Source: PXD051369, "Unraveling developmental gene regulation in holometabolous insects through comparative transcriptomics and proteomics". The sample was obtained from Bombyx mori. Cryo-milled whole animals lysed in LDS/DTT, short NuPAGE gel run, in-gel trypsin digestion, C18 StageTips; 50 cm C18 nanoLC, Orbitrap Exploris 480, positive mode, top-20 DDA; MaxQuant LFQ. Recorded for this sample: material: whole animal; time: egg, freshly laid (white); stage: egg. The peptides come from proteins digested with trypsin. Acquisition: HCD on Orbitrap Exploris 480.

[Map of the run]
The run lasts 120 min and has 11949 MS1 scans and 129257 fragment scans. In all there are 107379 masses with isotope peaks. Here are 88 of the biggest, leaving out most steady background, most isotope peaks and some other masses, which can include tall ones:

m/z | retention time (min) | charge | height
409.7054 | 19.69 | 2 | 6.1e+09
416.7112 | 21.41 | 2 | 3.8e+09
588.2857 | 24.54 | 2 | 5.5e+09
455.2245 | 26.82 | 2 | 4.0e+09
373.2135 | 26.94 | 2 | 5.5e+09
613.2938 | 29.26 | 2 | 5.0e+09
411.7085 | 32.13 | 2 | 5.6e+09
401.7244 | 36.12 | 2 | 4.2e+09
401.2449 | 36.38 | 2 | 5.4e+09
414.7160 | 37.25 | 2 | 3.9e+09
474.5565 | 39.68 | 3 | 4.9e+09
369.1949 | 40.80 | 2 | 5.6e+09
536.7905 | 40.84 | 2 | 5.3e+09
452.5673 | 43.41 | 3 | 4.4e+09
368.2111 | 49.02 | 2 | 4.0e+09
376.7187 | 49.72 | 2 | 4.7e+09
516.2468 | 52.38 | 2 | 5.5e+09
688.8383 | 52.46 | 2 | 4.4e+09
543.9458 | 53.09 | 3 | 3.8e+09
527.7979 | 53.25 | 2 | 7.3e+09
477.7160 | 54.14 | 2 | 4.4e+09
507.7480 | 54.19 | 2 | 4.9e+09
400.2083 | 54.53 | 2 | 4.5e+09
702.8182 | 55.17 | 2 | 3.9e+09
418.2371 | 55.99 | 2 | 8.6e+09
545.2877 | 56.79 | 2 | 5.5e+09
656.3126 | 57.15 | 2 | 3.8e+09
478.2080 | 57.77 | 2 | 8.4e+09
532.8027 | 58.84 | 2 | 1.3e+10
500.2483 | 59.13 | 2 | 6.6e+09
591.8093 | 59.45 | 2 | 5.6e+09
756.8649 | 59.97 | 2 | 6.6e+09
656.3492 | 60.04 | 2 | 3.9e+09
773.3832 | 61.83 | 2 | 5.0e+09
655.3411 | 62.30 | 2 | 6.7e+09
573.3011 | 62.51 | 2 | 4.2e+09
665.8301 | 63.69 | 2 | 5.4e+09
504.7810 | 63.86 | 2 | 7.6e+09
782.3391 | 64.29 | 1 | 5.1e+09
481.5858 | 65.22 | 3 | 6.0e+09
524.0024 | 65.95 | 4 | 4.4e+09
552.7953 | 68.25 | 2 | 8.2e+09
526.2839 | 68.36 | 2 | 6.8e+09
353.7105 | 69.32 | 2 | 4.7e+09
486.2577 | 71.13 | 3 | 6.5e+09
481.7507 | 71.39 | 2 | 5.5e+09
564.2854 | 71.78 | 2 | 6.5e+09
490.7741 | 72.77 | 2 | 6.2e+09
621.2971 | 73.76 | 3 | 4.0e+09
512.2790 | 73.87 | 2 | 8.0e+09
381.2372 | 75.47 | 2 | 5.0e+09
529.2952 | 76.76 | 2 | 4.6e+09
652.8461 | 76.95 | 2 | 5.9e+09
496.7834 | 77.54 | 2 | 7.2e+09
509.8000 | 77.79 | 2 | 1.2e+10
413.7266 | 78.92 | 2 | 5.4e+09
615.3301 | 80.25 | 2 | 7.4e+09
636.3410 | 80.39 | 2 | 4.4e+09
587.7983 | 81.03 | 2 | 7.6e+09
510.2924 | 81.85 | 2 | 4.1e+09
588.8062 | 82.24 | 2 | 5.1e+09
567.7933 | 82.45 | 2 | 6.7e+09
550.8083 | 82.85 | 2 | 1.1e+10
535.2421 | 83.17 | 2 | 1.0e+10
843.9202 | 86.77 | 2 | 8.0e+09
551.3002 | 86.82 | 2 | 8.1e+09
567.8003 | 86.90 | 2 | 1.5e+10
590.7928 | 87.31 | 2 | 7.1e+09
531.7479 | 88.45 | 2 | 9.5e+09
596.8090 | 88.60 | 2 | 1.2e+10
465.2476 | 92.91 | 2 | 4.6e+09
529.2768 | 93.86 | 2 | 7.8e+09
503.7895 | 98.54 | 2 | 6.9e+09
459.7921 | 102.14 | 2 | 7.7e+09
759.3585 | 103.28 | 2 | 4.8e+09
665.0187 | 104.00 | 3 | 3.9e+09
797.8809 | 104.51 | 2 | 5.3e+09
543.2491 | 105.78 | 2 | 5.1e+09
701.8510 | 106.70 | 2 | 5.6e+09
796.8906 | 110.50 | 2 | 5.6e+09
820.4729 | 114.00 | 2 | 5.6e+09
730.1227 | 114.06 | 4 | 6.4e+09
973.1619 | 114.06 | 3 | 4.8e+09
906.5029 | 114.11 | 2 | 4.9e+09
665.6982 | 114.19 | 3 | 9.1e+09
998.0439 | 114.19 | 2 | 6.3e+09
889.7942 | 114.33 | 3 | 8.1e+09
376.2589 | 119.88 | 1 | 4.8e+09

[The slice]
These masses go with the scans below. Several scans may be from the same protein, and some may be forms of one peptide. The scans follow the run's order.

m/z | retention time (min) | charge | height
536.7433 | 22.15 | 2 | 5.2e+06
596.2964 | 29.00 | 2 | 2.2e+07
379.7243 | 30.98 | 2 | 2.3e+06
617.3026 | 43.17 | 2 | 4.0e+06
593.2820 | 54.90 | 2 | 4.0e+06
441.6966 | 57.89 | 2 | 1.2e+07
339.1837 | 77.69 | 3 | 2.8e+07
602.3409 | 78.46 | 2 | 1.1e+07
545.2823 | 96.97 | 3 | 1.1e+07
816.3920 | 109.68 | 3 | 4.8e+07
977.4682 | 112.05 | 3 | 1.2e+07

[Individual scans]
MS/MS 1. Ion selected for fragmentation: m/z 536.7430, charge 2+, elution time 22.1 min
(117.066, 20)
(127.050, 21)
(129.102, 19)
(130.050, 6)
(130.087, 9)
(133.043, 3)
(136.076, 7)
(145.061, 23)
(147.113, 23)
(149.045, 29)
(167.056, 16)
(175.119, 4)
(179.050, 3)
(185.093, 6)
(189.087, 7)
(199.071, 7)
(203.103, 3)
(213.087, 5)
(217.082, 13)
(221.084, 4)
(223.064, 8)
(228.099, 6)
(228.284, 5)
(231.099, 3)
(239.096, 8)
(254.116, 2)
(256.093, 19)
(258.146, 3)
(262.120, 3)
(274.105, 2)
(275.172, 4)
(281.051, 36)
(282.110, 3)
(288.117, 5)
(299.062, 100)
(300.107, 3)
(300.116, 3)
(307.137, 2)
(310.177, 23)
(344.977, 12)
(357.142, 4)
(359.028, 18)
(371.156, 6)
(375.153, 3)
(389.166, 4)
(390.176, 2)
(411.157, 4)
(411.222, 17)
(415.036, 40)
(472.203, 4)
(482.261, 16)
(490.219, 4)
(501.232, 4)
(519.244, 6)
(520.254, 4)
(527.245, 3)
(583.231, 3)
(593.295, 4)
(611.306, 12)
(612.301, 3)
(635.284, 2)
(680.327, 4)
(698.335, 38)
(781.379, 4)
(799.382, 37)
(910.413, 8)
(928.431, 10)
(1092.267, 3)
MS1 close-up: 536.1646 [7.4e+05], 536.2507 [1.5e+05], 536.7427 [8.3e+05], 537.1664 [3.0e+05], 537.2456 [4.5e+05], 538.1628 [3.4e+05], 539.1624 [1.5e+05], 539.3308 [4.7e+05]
Peak annotations:
m/z 147.113: y1 +K
m/z 310.177: y2 +Y
m/z 411.222: y3 +T
m/z 482.261: y4 +A
m/z 611.306: y5 +E
m/z 698.335: y6 +S
m/z 799.382: y7 +T
m/z 928.431: y8 +E
m/z 145.061: b2 +GS
m/z 274.105: b3 +E
m/z 375.153: b4 +T
m/z 129.102: y1-H2O
m/z 130.087: y1-NH3
m/z 593.295: y5-H2O
m/z 680.327: y6-H2O
m/z 781.379: y7-H2O
m/z 910.413: y8-H2O
m/z 127.050: b2-H2O
m/z 256.093: b3-H2O
m/z 357.142: b4-H2O
m/z 117.066: a2
m/z 189.087: TS internal
m/z 199.071: SE-H2O internal
m/z 203.103: ET-CO internal
m/z 213.087: ET-H2O internal
m/z 217.082: SE internal
m/z 231.099: ET internal
m/z 288.117: SEA internal
m/z 389.166: TSEA internal
m/z 136.076: imm Y
What it could be: {"GSETSEATYK": "99%"}
From: 3-hydroxyacyl-CoA dehydrogenase (3HCD, E9NYX5)

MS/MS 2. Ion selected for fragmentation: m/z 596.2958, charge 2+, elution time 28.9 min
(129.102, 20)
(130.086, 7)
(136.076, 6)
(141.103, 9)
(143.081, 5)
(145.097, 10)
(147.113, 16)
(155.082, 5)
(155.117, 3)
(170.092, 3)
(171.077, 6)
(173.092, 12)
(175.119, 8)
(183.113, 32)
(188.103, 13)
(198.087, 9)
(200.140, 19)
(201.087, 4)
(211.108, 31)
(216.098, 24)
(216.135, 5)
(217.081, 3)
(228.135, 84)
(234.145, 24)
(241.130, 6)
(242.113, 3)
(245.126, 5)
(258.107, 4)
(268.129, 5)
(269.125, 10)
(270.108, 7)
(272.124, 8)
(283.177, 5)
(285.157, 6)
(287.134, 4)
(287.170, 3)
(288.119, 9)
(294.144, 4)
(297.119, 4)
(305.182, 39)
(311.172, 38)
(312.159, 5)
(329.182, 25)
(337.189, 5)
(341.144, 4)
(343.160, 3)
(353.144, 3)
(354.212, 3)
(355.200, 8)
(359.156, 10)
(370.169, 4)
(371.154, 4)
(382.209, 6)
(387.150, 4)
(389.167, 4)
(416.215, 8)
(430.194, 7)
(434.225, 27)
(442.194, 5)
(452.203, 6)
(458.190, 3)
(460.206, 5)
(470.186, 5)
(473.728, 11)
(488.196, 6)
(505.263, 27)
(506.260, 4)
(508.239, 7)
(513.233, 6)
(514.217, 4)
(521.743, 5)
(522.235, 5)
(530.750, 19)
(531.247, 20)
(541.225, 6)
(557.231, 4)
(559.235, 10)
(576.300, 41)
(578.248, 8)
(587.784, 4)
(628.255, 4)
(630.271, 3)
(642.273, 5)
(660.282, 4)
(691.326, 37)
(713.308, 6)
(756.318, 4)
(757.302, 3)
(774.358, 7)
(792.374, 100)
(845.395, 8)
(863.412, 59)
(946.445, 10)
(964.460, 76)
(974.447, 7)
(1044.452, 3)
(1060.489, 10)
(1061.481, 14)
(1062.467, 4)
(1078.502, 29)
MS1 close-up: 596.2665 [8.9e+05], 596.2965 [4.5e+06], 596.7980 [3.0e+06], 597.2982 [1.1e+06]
Peak annotations:
m/z 147.113: y1 +K
m/z 234.145: y2 +S
m/z 305.182: y3 +A
m/z 434.225: y4 +E
m/z 505.263: y5 +A
m/z 576.300: y6 +A
m/z 691.326: y7 +D
m/z 792.374: y8 +T
m/z 863.412: y9 +A
m/z 964.460: y10 +T
m/z 1078.502: y11 +N
m/z 228.135: b2 +IN
m/z 329.182: b3 +T
m/z 129.102: y1-H2O
m/z 130.086: y1-NH3
m/z 216.135: y2-H2O
m/z 287.170: y3-H2O
m/z 416.215: y4-H2O
m/z 774.358: y8-H2O
m/z 845.395: y9-H2O
m/z 946.445: y10-H2O
m/z 473.728: y10-H2O++
m/z 1060.489: y11-H2O
m/z 1061.481: y11-NH3
m/z 530.750: y11-H2O++
m/z 531.247: y11-NH3++
m/z 211.108: b2-NH3
m/z 311.172: b3-H2O
m/z 312.159: b3-NH3
m/z 382.209: b4-H2O
m/z 200.140: a2
m/z 587.784: precursor-NH3++
m/z 143.081: AA internal
m/z 145.097: TA-CO internal
m/z 155.082: TA-H2O internal
m/z 173.092: TA internal
m/z 188.103: NT-CO internal
m/z 198.087: NT-H2O internal
m/z 201.087: AE internal
m/z 216.098: NT internal
m/z 217.081: TD internal
m/z 258.107: DAA internal
m/z 269.125: NTA-H2O internal
m/z 270.108: ATD-H2O internal
m/z 272.124: AAE internal
m/z 287.134: NTA internal
m/z 288.119: ATD internal
m/z 343.160: AAEA internal
m/z 359.156: ATDA internal
m/z 387.150: DAAE internal
m/z 389.167: TATD internal
What it could be: {"INTATDAAEASK": "99%"}
From: 3-hydroxyacyl-CoA dehydrogenase (3HCD, E9NYX5)

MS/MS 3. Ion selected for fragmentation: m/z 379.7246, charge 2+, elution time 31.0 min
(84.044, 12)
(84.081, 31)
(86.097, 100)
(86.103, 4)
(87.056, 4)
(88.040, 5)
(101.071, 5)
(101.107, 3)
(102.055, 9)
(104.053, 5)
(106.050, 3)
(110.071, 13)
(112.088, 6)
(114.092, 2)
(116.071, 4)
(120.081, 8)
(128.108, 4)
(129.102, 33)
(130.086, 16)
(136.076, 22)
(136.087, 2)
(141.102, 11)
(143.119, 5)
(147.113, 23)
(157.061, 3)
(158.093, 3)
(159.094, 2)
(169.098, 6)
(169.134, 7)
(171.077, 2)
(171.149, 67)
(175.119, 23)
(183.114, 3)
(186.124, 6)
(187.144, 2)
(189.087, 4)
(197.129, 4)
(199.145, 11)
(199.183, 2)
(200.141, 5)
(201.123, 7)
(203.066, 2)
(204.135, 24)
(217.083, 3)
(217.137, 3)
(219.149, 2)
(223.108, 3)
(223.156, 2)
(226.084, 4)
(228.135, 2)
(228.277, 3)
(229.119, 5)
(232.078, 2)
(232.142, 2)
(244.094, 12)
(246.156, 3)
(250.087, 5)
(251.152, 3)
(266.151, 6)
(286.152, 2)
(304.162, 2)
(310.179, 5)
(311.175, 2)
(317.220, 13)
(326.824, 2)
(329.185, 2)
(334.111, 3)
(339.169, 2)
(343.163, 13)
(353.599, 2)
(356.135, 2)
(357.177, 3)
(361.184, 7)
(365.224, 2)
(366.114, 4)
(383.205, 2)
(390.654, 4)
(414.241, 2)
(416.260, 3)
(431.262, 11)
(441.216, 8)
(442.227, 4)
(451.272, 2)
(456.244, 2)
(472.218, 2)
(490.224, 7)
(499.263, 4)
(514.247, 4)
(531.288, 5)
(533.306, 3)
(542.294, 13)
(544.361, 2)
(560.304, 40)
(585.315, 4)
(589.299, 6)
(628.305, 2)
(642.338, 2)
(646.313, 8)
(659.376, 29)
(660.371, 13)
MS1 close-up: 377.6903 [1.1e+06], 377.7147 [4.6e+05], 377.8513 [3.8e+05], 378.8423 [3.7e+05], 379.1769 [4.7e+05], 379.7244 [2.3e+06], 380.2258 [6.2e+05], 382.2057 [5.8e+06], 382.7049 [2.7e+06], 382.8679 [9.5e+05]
Peak annotations:
m/z 147.113: y1 +K
m/z 204.135: y2 +G
m/z 317.220: y3 +L
m/z 431.262: y4 +N
m/z 560.304: y5 +E
m/z 659.376: y6 +V
m/z 199.145: b2 +VV
m/z 442.227: b4 +EN
m/z 129.102: y1-H2O
m/z 130.086: y1-NH3
m/z 186.124: y2-H2O
m/z 542.294: y5-H2O
m/z 310.179: b3-H2O
m/z 171.149: a2
m/z 200.141: NL-CO internal
m/z 201.123: VE-CO internal
m/z 226.084: EN-H2O internal
m/z 228.135: NL internal
m/z 229.119: VE internal
m/z 244.094: EN internal
m/z 339.169: ENL-H2O internal
m/z 343.163: VEN internal
m/z 357.177: ENL internal
m/z 456.244: VENL internal
m/z 84.044: imm E-H2O
m/z 84.081: imm K-NH3
m/z 86.097: imm L/I
m/z 87.056: imm N
m/z 101.107: imm K
m/z 102.055: imm E
What it could be: {"VVENLGK": "99%"}
From: Uncharacterized protein (101742472, A0A8R2ARY0)

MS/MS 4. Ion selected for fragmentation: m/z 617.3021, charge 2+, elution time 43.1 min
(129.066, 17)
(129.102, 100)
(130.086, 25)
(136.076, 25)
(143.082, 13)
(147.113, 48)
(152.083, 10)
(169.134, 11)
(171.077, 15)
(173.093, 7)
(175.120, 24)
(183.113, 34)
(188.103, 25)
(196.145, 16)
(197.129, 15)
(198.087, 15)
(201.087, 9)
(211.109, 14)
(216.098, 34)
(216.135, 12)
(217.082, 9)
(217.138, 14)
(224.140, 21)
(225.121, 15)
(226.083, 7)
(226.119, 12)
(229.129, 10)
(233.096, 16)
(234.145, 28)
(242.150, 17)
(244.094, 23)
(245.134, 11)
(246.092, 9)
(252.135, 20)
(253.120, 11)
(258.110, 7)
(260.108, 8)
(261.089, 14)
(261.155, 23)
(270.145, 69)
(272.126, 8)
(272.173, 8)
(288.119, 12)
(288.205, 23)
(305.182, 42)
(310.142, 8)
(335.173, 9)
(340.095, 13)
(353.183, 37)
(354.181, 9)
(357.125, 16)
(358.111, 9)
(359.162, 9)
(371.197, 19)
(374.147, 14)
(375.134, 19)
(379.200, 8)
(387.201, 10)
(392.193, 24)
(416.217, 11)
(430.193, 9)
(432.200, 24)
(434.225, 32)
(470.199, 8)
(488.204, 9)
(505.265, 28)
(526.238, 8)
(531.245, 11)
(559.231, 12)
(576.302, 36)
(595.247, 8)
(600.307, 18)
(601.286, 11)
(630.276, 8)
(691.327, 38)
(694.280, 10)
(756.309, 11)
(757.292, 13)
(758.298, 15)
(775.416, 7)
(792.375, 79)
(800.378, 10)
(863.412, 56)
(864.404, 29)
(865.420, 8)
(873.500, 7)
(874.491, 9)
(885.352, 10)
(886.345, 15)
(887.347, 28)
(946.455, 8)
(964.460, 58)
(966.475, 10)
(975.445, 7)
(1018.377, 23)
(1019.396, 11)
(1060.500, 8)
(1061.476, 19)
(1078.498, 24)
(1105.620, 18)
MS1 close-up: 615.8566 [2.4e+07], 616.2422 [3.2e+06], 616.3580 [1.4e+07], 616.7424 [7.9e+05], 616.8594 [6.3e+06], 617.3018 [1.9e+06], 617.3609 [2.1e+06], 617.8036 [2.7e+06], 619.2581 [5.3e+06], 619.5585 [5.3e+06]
Compared with scan 2, the neutral mass is about 42.01 Da heavier. Shared peaks include scan 2's y4, y5, y6, y7, y8, y9, y10 and y11. Shifted by that mass: scan 2's b2 to 270.145, b3 to 371.197.
Peak annotations:
m/z 147.113: y1 +K
m/z 234.145: y2 +S
m/z 305.182: y3 +A
m/z 434.225: y4 +E
m/z 505.265: y5 +A
m/z 576.302: y6 +A
m/z 691.327: y7 +D
m/z 792.375: y8 +T
m/z 863.412: y9 +A
m/z 964.460: y10 +T
m/z 1078.498: y11 +N
m/z 270.145: b2 +(ac)-IN
m/z 371.197: b3 +T
m/z 800.378: b8
m/z 129.102: y1-H2O
m/z 130.086: y1-NH3
m/z 216.135: y2-H2O
m/z 416.217: y4-H2O
m/z 946.455: y10-H2O
m/z 1060.500: y11-H2O
m/z 1061.476: y11-NH3
m/z 531.245: y11-NH3++
m/z 252.135: b2-H2O
m/z 253.120: b2-NH3
m/z 353.183: b3-H2O
m/z 242.150: a2
m/z 143.082: AA internal
m/z 173.093: TA internal
m/z 188.103: NT-CO internal
m/z 198.087: NT-H2O internal
m/z 201.087: AE internal
m/z 216.098: NT internal
m/z 217.082: TD internal
m/z 258.110: DAA internal
m/z 272.126: AAE internal
m/z 288.119: ATD internal
What it could be: {"(ac)-INTATDAAEASK": "80%"}
From: 3-hydroxyacyl-CoA dehydrogenase (3HCD, E9NYX5), if the peptide is right

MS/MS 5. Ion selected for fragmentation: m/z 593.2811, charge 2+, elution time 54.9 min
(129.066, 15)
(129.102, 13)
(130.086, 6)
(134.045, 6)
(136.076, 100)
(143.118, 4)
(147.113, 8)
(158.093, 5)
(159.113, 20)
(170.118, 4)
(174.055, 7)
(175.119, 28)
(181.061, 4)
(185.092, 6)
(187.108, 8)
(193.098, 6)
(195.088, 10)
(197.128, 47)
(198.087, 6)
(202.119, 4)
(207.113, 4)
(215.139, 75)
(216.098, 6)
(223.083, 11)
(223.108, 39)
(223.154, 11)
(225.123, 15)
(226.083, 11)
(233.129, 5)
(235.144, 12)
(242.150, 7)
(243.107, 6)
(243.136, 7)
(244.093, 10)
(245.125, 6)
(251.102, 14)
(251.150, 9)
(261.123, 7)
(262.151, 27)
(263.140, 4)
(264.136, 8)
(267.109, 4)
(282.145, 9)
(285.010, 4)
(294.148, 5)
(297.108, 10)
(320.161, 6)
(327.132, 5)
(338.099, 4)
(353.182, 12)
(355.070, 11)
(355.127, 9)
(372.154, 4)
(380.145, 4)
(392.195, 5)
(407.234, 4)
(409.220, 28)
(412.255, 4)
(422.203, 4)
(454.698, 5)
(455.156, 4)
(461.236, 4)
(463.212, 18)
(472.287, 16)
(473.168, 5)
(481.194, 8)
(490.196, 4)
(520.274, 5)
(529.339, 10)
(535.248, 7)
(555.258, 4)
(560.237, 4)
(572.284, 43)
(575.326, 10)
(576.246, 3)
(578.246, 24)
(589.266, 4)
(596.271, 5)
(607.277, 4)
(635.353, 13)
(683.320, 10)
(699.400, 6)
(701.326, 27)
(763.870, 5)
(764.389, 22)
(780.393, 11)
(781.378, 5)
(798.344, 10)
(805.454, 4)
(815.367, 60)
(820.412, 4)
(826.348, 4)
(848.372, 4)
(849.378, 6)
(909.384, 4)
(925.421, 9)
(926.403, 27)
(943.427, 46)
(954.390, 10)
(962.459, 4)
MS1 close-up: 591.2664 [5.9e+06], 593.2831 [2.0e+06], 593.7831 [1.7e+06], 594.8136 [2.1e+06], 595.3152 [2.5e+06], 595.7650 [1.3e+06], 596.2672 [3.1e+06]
Peak annotations:
m/z 175.119: y1 +R
m/z 262.151: y2 +S
m/z 409.220: y3 +F
m/z 572.284: y4 +Y
m/z 701.326: y5 +E
m/z 815.367: y6 +N
m/z 943.427: y7 +Q
m/z 243.136: b2 +EI
m/z 158.093: y1-NH3
m/z 245.125: y2-NH3
m/z 392.195: y3-NH3
m/z 555.258: y4-NH3
m/z 683.320: y5-H2O
m/z 798.344: y6-NH3
m/z 925.421: y7-H2O
m/z 926.403: y7-NH3
m/z 463.212: y7-H2O++
m/z 225.123: b2-H2O
m/z 353.182: b3-H2O
m/z 596.271: b5-H2O
m/z 215.139: a2
m/z 216.098: NE-CO internal
m/z 226.083: NE-H2O internal
m/z 242.150: IQ internal
m/z 243.107: QN internal
m/z 244.093: NE internal
m/z 372.154: QNE internal
m/z 136.076: imm Y
What it could be: {"EIQNEYFSR": "99%"}
From: Cystinosin homolog (A0A8R2C8Z8)

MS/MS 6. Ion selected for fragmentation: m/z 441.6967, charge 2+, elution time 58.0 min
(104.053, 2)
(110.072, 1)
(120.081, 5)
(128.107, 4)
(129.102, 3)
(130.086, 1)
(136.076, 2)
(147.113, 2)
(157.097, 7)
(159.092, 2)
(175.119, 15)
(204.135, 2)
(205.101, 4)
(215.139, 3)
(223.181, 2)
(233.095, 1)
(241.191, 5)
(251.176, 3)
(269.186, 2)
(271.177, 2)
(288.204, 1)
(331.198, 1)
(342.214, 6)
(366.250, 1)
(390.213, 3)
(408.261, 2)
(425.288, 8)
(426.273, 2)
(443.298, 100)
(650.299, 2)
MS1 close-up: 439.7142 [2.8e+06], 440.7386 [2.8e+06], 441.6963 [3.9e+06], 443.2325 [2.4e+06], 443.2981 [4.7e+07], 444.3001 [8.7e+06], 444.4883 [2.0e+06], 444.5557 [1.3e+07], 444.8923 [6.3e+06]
Peak annotations:
m/z 147.113: y1 +K
m/z 204.135: y2 +G
m/z 390.213: y3 +W
m/z 650.299: y5 +ME
m/z 233.095: b2 +TM
m/z 129.102: y1-H2O
m/z 130.086: y1-NH3
m/z 205.101: a2
m/z 104.053: imm M
m/z 159.092: imm W
What it could be: {"TMMEWGK": "90%"}
From: 3-hydroxyacyl-CoA dehydrogenase (3HCD, E9NYX5)

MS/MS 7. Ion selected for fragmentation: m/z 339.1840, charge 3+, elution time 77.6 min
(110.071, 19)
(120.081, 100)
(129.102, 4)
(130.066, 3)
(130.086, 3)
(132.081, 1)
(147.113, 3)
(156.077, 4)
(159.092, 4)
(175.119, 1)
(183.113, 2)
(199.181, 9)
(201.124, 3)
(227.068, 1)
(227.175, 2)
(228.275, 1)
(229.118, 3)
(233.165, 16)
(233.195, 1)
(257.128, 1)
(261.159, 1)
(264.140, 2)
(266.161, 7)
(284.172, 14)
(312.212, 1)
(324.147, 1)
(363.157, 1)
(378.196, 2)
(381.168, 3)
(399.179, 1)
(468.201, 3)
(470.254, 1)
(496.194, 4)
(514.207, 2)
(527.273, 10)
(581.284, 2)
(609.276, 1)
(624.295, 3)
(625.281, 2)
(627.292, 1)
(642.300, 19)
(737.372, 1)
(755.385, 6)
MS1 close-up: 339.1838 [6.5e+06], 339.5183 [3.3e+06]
Peak annotations:
m/z 147.113: y1 +K
m/z 284.172: y2 +H
m/z 470.254: y3 +W
m/z 527.273: y4 +G
m/z 264.140: y4++
m/z 642.300: y5 +D
m/z 755.385: y6 +L
m/z 378.196: y6++
m/z 261.159: b2 +FI
m/z 129.102: y1-H2O
m/z 130.086: y1-NH3
m/z 266.161: y2-H2O
m/z 624.295: y5-H2O
m/z 737.372: y6-H2O
m/z 233.165: a2
m/z 199.181: IL-CO internal
m/z 201.124: LD-CO internal
m/z 227.175: IL internal
m/z 229.118: LD internal
m/z 324.147: WH internal
m/z 381.168: GWH internal
m/z 496.194: DGWH internal
m/z 110.071: imm H
m/z 120.081: imm F
m/z 159.092: imm W
What it could be: {"FILDGWHK": "99%"}
From: 3-hydroxyacyl-CoA dehydrogenase (3HCD, E9NYX5)

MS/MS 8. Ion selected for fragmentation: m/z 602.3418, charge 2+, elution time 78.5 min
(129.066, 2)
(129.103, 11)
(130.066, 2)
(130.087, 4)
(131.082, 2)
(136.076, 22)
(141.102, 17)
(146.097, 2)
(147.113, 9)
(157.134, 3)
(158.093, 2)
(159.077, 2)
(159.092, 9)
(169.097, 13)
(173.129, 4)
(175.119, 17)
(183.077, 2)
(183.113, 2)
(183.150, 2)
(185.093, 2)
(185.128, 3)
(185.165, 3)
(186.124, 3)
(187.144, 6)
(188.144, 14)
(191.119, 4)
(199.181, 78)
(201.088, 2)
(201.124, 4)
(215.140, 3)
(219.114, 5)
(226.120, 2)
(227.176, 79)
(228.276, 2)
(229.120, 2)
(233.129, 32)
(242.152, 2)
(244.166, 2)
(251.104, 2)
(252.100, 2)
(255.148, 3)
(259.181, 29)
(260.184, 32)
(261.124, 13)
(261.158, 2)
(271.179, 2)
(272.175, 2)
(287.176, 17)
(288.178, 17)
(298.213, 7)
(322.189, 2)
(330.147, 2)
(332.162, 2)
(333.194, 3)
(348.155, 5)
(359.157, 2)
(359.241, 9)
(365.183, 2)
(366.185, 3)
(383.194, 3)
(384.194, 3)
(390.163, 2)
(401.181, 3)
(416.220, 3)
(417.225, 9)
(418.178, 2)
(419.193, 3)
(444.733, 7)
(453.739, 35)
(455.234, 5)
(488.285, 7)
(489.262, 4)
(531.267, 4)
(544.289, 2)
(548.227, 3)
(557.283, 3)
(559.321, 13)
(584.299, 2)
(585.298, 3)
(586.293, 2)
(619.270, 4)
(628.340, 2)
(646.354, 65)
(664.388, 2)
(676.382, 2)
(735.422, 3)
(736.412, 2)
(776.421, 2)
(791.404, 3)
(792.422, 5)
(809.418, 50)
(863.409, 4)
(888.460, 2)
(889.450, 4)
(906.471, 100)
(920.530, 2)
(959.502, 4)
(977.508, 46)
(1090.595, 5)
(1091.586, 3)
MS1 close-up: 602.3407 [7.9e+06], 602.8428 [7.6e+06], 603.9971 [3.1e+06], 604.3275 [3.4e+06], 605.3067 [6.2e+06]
Peak annotations:
m/z 175.119: y1 +R
m/z 359.241: y3 +AL
m/z 488.285: y4 +E
m/z 559.321: y5 +A
m/z 646.354: y6 +S
m/z 809.418: y7 +Y
m/z 906.471: y8 +P
m/z 453.739: y8++
m/z 977.508: y9 +A
m/z 489.262: y9++
m/z 1090.595: y10 +L
m/z 227.176: b2 +IL
m/z 298.213: b3 +A
m/z 158.093: y1-NH3
m/z 271.179: y2-NH3
m/z 628.340: y6-H2O
m/z 791.404: y7-H2O
m/z 888.460: y8-H2O
m/z 889.450: y8-NH3
m/z 444.733: y8-H2O++
m/z 959.502: y9-H2O
m/z 199.181: a2
m/z 131.082: SA-CO internal
m/z 141.102: AP-CO internal
m/z 157.134: LA-CO internal
m/z 159.077: SA internal
m/z 169.097: AP internal
m/z 183.077: AE-H2O internal
m/z 185.128: LA internal
m/z 201.088: AE internal
m/z 233.129: PY-CO internal
m/z 251.104: YS internal
m/z 261.124: PY internal
m/z 330.147: PYS-H2O internal
m/z 332.162: APY internal
m/z 348.155: PYS internal
m/z 359.157: SAEA internal
m/z 419.193: APYS internal
m/z 619.270: PYSAEA internal
m/z 136.076: imm Y
What it could be: {"ILAPYSAEALR": "99%"}
From: a variant or close relative of 3-hydroxyacyl-CoA dehydrogenase (3HCD, E9NYX5)

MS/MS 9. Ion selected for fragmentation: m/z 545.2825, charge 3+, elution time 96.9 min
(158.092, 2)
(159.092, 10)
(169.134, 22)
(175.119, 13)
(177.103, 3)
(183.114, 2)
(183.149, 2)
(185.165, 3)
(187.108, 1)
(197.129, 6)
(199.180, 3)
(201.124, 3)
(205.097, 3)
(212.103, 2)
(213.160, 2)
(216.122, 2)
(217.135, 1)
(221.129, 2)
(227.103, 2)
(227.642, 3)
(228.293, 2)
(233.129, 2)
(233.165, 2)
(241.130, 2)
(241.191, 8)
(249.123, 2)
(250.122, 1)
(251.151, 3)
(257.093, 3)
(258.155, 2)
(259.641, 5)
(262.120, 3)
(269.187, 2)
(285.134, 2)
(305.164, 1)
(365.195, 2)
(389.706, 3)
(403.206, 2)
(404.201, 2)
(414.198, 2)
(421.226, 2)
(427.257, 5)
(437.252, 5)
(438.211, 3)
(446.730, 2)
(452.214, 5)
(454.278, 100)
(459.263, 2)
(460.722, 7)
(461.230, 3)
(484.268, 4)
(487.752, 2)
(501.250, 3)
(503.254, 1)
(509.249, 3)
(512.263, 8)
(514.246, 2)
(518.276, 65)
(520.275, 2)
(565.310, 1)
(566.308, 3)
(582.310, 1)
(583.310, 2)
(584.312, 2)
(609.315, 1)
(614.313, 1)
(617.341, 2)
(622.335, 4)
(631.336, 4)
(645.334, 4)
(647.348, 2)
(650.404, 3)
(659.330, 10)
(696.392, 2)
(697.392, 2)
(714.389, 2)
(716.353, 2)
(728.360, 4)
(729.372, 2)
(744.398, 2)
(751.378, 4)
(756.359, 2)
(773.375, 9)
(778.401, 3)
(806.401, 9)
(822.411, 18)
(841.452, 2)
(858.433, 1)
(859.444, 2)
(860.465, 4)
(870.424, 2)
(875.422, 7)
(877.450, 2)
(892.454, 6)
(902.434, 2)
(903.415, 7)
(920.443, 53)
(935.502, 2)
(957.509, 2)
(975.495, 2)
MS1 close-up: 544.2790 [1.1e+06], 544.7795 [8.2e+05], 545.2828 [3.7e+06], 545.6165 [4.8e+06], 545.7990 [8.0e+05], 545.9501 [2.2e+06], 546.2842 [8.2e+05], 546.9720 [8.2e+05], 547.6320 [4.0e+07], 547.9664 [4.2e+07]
Peak annotations:
m/z 175.119: y1 +R
m/z 421.226: y3 +VM(ox)
m/z 518.276: y4 +P
m/z 259.641: y4++
m/z 617.341: y5 +V
m/z 714.389: y6 +P
m/z 975.495: y8 +FN
m/z 205.097: b2 +FG
m/z 262.120: b3 +G
m/z 512.263: b5 +LH
m/z 659.330: b6 +F
m/z 806.401: b7 +F
m/z 920.443: b8 +N
m/z 460.722: b8++
m/z 509.249: b9++ +P
m/z 158.092: y1-NH3
m/z 258.155: y2-CH4SO
m/z 404.201: y3-NH3
m/z 454.278: y4-CH4SO
m/z 501.250: y4-NH3
m/z 227.642: y4-CH4SO++
m/z 650.404: y6-CH4SO
m/z 902.434: b8-H2O
m/z 903.415: b8-NH3
m/z 452.214: b8-NH3++
m/z 177.103: a2
m/z 484.268: a5
m/z 631.336: a6
m/z 778.401: a7
m/z 365.195: GGLH internal
What it could be: {"FGGLHFFNPVPVM(ox)R": "99%"}
From: 3-hydroxyacyl-CoA dehydrogenase (3HCD, E9NYX5)

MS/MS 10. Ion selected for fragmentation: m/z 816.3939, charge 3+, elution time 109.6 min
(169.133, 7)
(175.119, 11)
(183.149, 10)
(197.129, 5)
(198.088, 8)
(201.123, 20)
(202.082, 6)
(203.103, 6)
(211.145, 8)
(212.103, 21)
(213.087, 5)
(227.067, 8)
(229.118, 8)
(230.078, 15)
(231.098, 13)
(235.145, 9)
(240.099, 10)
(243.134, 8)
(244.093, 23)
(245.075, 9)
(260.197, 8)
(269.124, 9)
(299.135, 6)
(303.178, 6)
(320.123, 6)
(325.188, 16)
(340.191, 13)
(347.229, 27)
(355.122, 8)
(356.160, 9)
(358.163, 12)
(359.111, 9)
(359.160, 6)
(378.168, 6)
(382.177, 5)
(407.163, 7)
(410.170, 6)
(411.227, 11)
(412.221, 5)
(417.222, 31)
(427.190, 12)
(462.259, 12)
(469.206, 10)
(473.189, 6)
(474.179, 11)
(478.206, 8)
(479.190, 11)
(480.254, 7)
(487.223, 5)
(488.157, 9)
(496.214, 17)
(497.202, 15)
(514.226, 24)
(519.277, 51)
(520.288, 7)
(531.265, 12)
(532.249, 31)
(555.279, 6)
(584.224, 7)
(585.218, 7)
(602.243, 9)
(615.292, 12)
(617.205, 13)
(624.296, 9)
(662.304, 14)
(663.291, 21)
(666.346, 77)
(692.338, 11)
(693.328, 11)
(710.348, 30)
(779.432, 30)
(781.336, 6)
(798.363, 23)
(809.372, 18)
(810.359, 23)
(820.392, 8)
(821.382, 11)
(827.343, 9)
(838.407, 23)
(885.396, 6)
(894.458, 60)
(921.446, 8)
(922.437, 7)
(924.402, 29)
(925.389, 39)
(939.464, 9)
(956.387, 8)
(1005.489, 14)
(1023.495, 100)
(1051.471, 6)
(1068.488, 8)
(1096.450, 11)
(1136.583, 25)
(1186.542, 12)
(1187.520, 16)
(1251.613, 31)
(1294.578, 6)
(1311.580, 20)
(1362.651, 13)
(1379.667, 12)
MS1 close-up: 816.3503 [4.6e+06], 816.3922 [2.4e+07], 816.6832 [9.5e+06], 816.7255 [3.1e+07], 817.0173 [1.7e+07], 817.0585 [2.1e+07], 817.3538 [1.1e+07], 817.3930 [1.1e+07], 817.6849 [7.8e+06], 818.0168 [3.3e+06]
Peak annotations: nothing assigned
What it could be: not identified
Several fragments fit a peptide of similar m/z: NDEEEPLEASFYVDFMNNQR/3 at m/z 816.35, with y1 175.119, b2 230.078, y2 303.178, y3 417.222, y4 531.265, b5 617.205, y5 662.304, y6 809.372, b7 827.343, y7 924.402, b8 956.387

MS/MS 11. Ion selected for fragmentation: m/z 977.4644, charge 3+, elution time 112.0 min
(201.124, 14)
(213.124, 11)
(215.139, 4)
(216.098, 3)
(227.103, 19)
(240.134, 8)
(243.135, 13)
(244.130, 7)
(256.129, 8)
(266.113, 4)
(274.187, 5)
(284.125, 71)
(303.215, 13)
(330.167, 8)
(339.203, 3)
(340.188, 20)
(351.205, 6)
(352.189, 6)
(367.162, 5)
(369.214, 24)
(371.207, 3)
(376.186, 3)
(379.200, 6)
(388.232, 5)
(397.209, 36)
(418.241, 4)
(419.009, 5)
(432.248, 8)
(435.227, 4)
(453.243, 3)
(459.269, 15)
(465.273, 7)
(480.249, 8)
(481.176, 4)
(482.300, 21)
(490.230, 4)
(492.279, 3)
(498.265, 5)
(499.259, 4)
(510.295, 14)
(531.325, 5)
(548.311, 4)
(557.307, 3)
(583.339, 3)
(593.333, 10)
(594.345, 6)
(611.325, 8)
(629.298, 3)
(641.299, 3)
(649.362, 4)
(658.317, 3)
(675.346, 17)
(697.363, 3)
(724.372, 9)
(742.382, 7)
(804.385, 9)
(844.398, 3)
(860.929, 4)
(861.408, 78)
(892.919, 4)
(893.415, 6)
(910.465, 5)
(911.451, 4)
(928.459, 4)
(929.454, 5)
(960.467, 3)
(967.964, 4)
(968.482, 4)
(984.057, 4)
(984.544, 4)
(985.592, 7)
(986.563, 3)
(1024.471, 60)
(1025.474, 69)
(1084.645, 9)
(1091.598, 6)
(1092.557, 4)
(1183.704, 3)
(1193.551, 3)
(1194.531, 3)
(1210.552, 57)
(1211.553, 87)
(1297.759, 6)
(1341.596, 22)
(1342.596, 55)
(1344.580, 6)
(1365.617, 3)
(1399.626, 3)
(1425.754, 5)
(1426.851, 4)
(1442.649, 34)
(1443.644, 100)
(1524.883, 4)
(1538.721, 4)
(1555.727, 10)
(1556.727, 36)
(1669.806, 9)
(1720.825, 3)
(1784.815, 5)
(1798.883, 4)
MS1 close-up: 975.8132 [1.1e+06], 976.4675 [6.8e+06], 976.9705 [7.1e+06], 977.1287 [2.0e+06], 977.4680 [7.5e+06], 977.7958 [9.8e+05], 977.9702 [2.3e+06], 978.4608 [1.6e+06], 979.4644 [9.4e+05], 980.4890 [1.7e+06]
Peak annotations: nothing assigned
What it could be: no confident match
Several fragments fit a peptide of similar m/z: GPELLTM(ox)WFGESEANVR/2 at m/z 976.47, with y2 274.187, b3 284.125, y3 388.232, b4 397.209, y4 459.269, b5 510.295, y6 675.346, y7 804.385, y8 861.408, y11 1341.596, y13 1555.727

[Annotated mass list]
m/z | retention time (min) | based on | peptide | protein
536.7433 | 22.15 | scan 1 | GSETSEATYK | 3HCD
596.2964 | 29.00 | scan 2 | INTATDAAEASK | 3HCD
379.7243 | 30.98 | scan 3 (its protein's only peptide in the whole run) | VVENLGK | Uncharacterized protein (A0A8R2ARY0) (rests on one peptide)
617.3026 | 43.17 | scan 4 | (ac)-INTATDAAEASK (uncertain) | 3HCD, if the peptide is right
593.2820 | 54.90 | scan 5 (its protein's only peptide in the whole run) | EIQNEYFSR | Cystinosin homolog (A0A8R2C8Z8) (rests on one peptide)
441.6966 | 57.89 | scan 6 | TMMEWGK | 3HCD
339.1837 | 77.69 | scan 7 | FILDGWHK | 3HCD
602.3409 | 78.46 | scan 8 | ILAPYSAEALR | a variant or close relative of 3HCD
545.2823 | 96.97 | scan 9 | FGGLHFFNPVPVM(ox)R | 3HCD
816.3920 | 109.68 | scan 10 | not assigned | -
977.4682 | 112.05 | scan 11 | not assigned | -

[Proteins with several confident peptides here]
- Scans 1, 2, 6, 7, 8 and 9: 6 peptides of 3-hydroxyacyl-CoA dehydrogenase (3HCD, E9NYX5) or of its close relatives. Scan 4 may belong here too.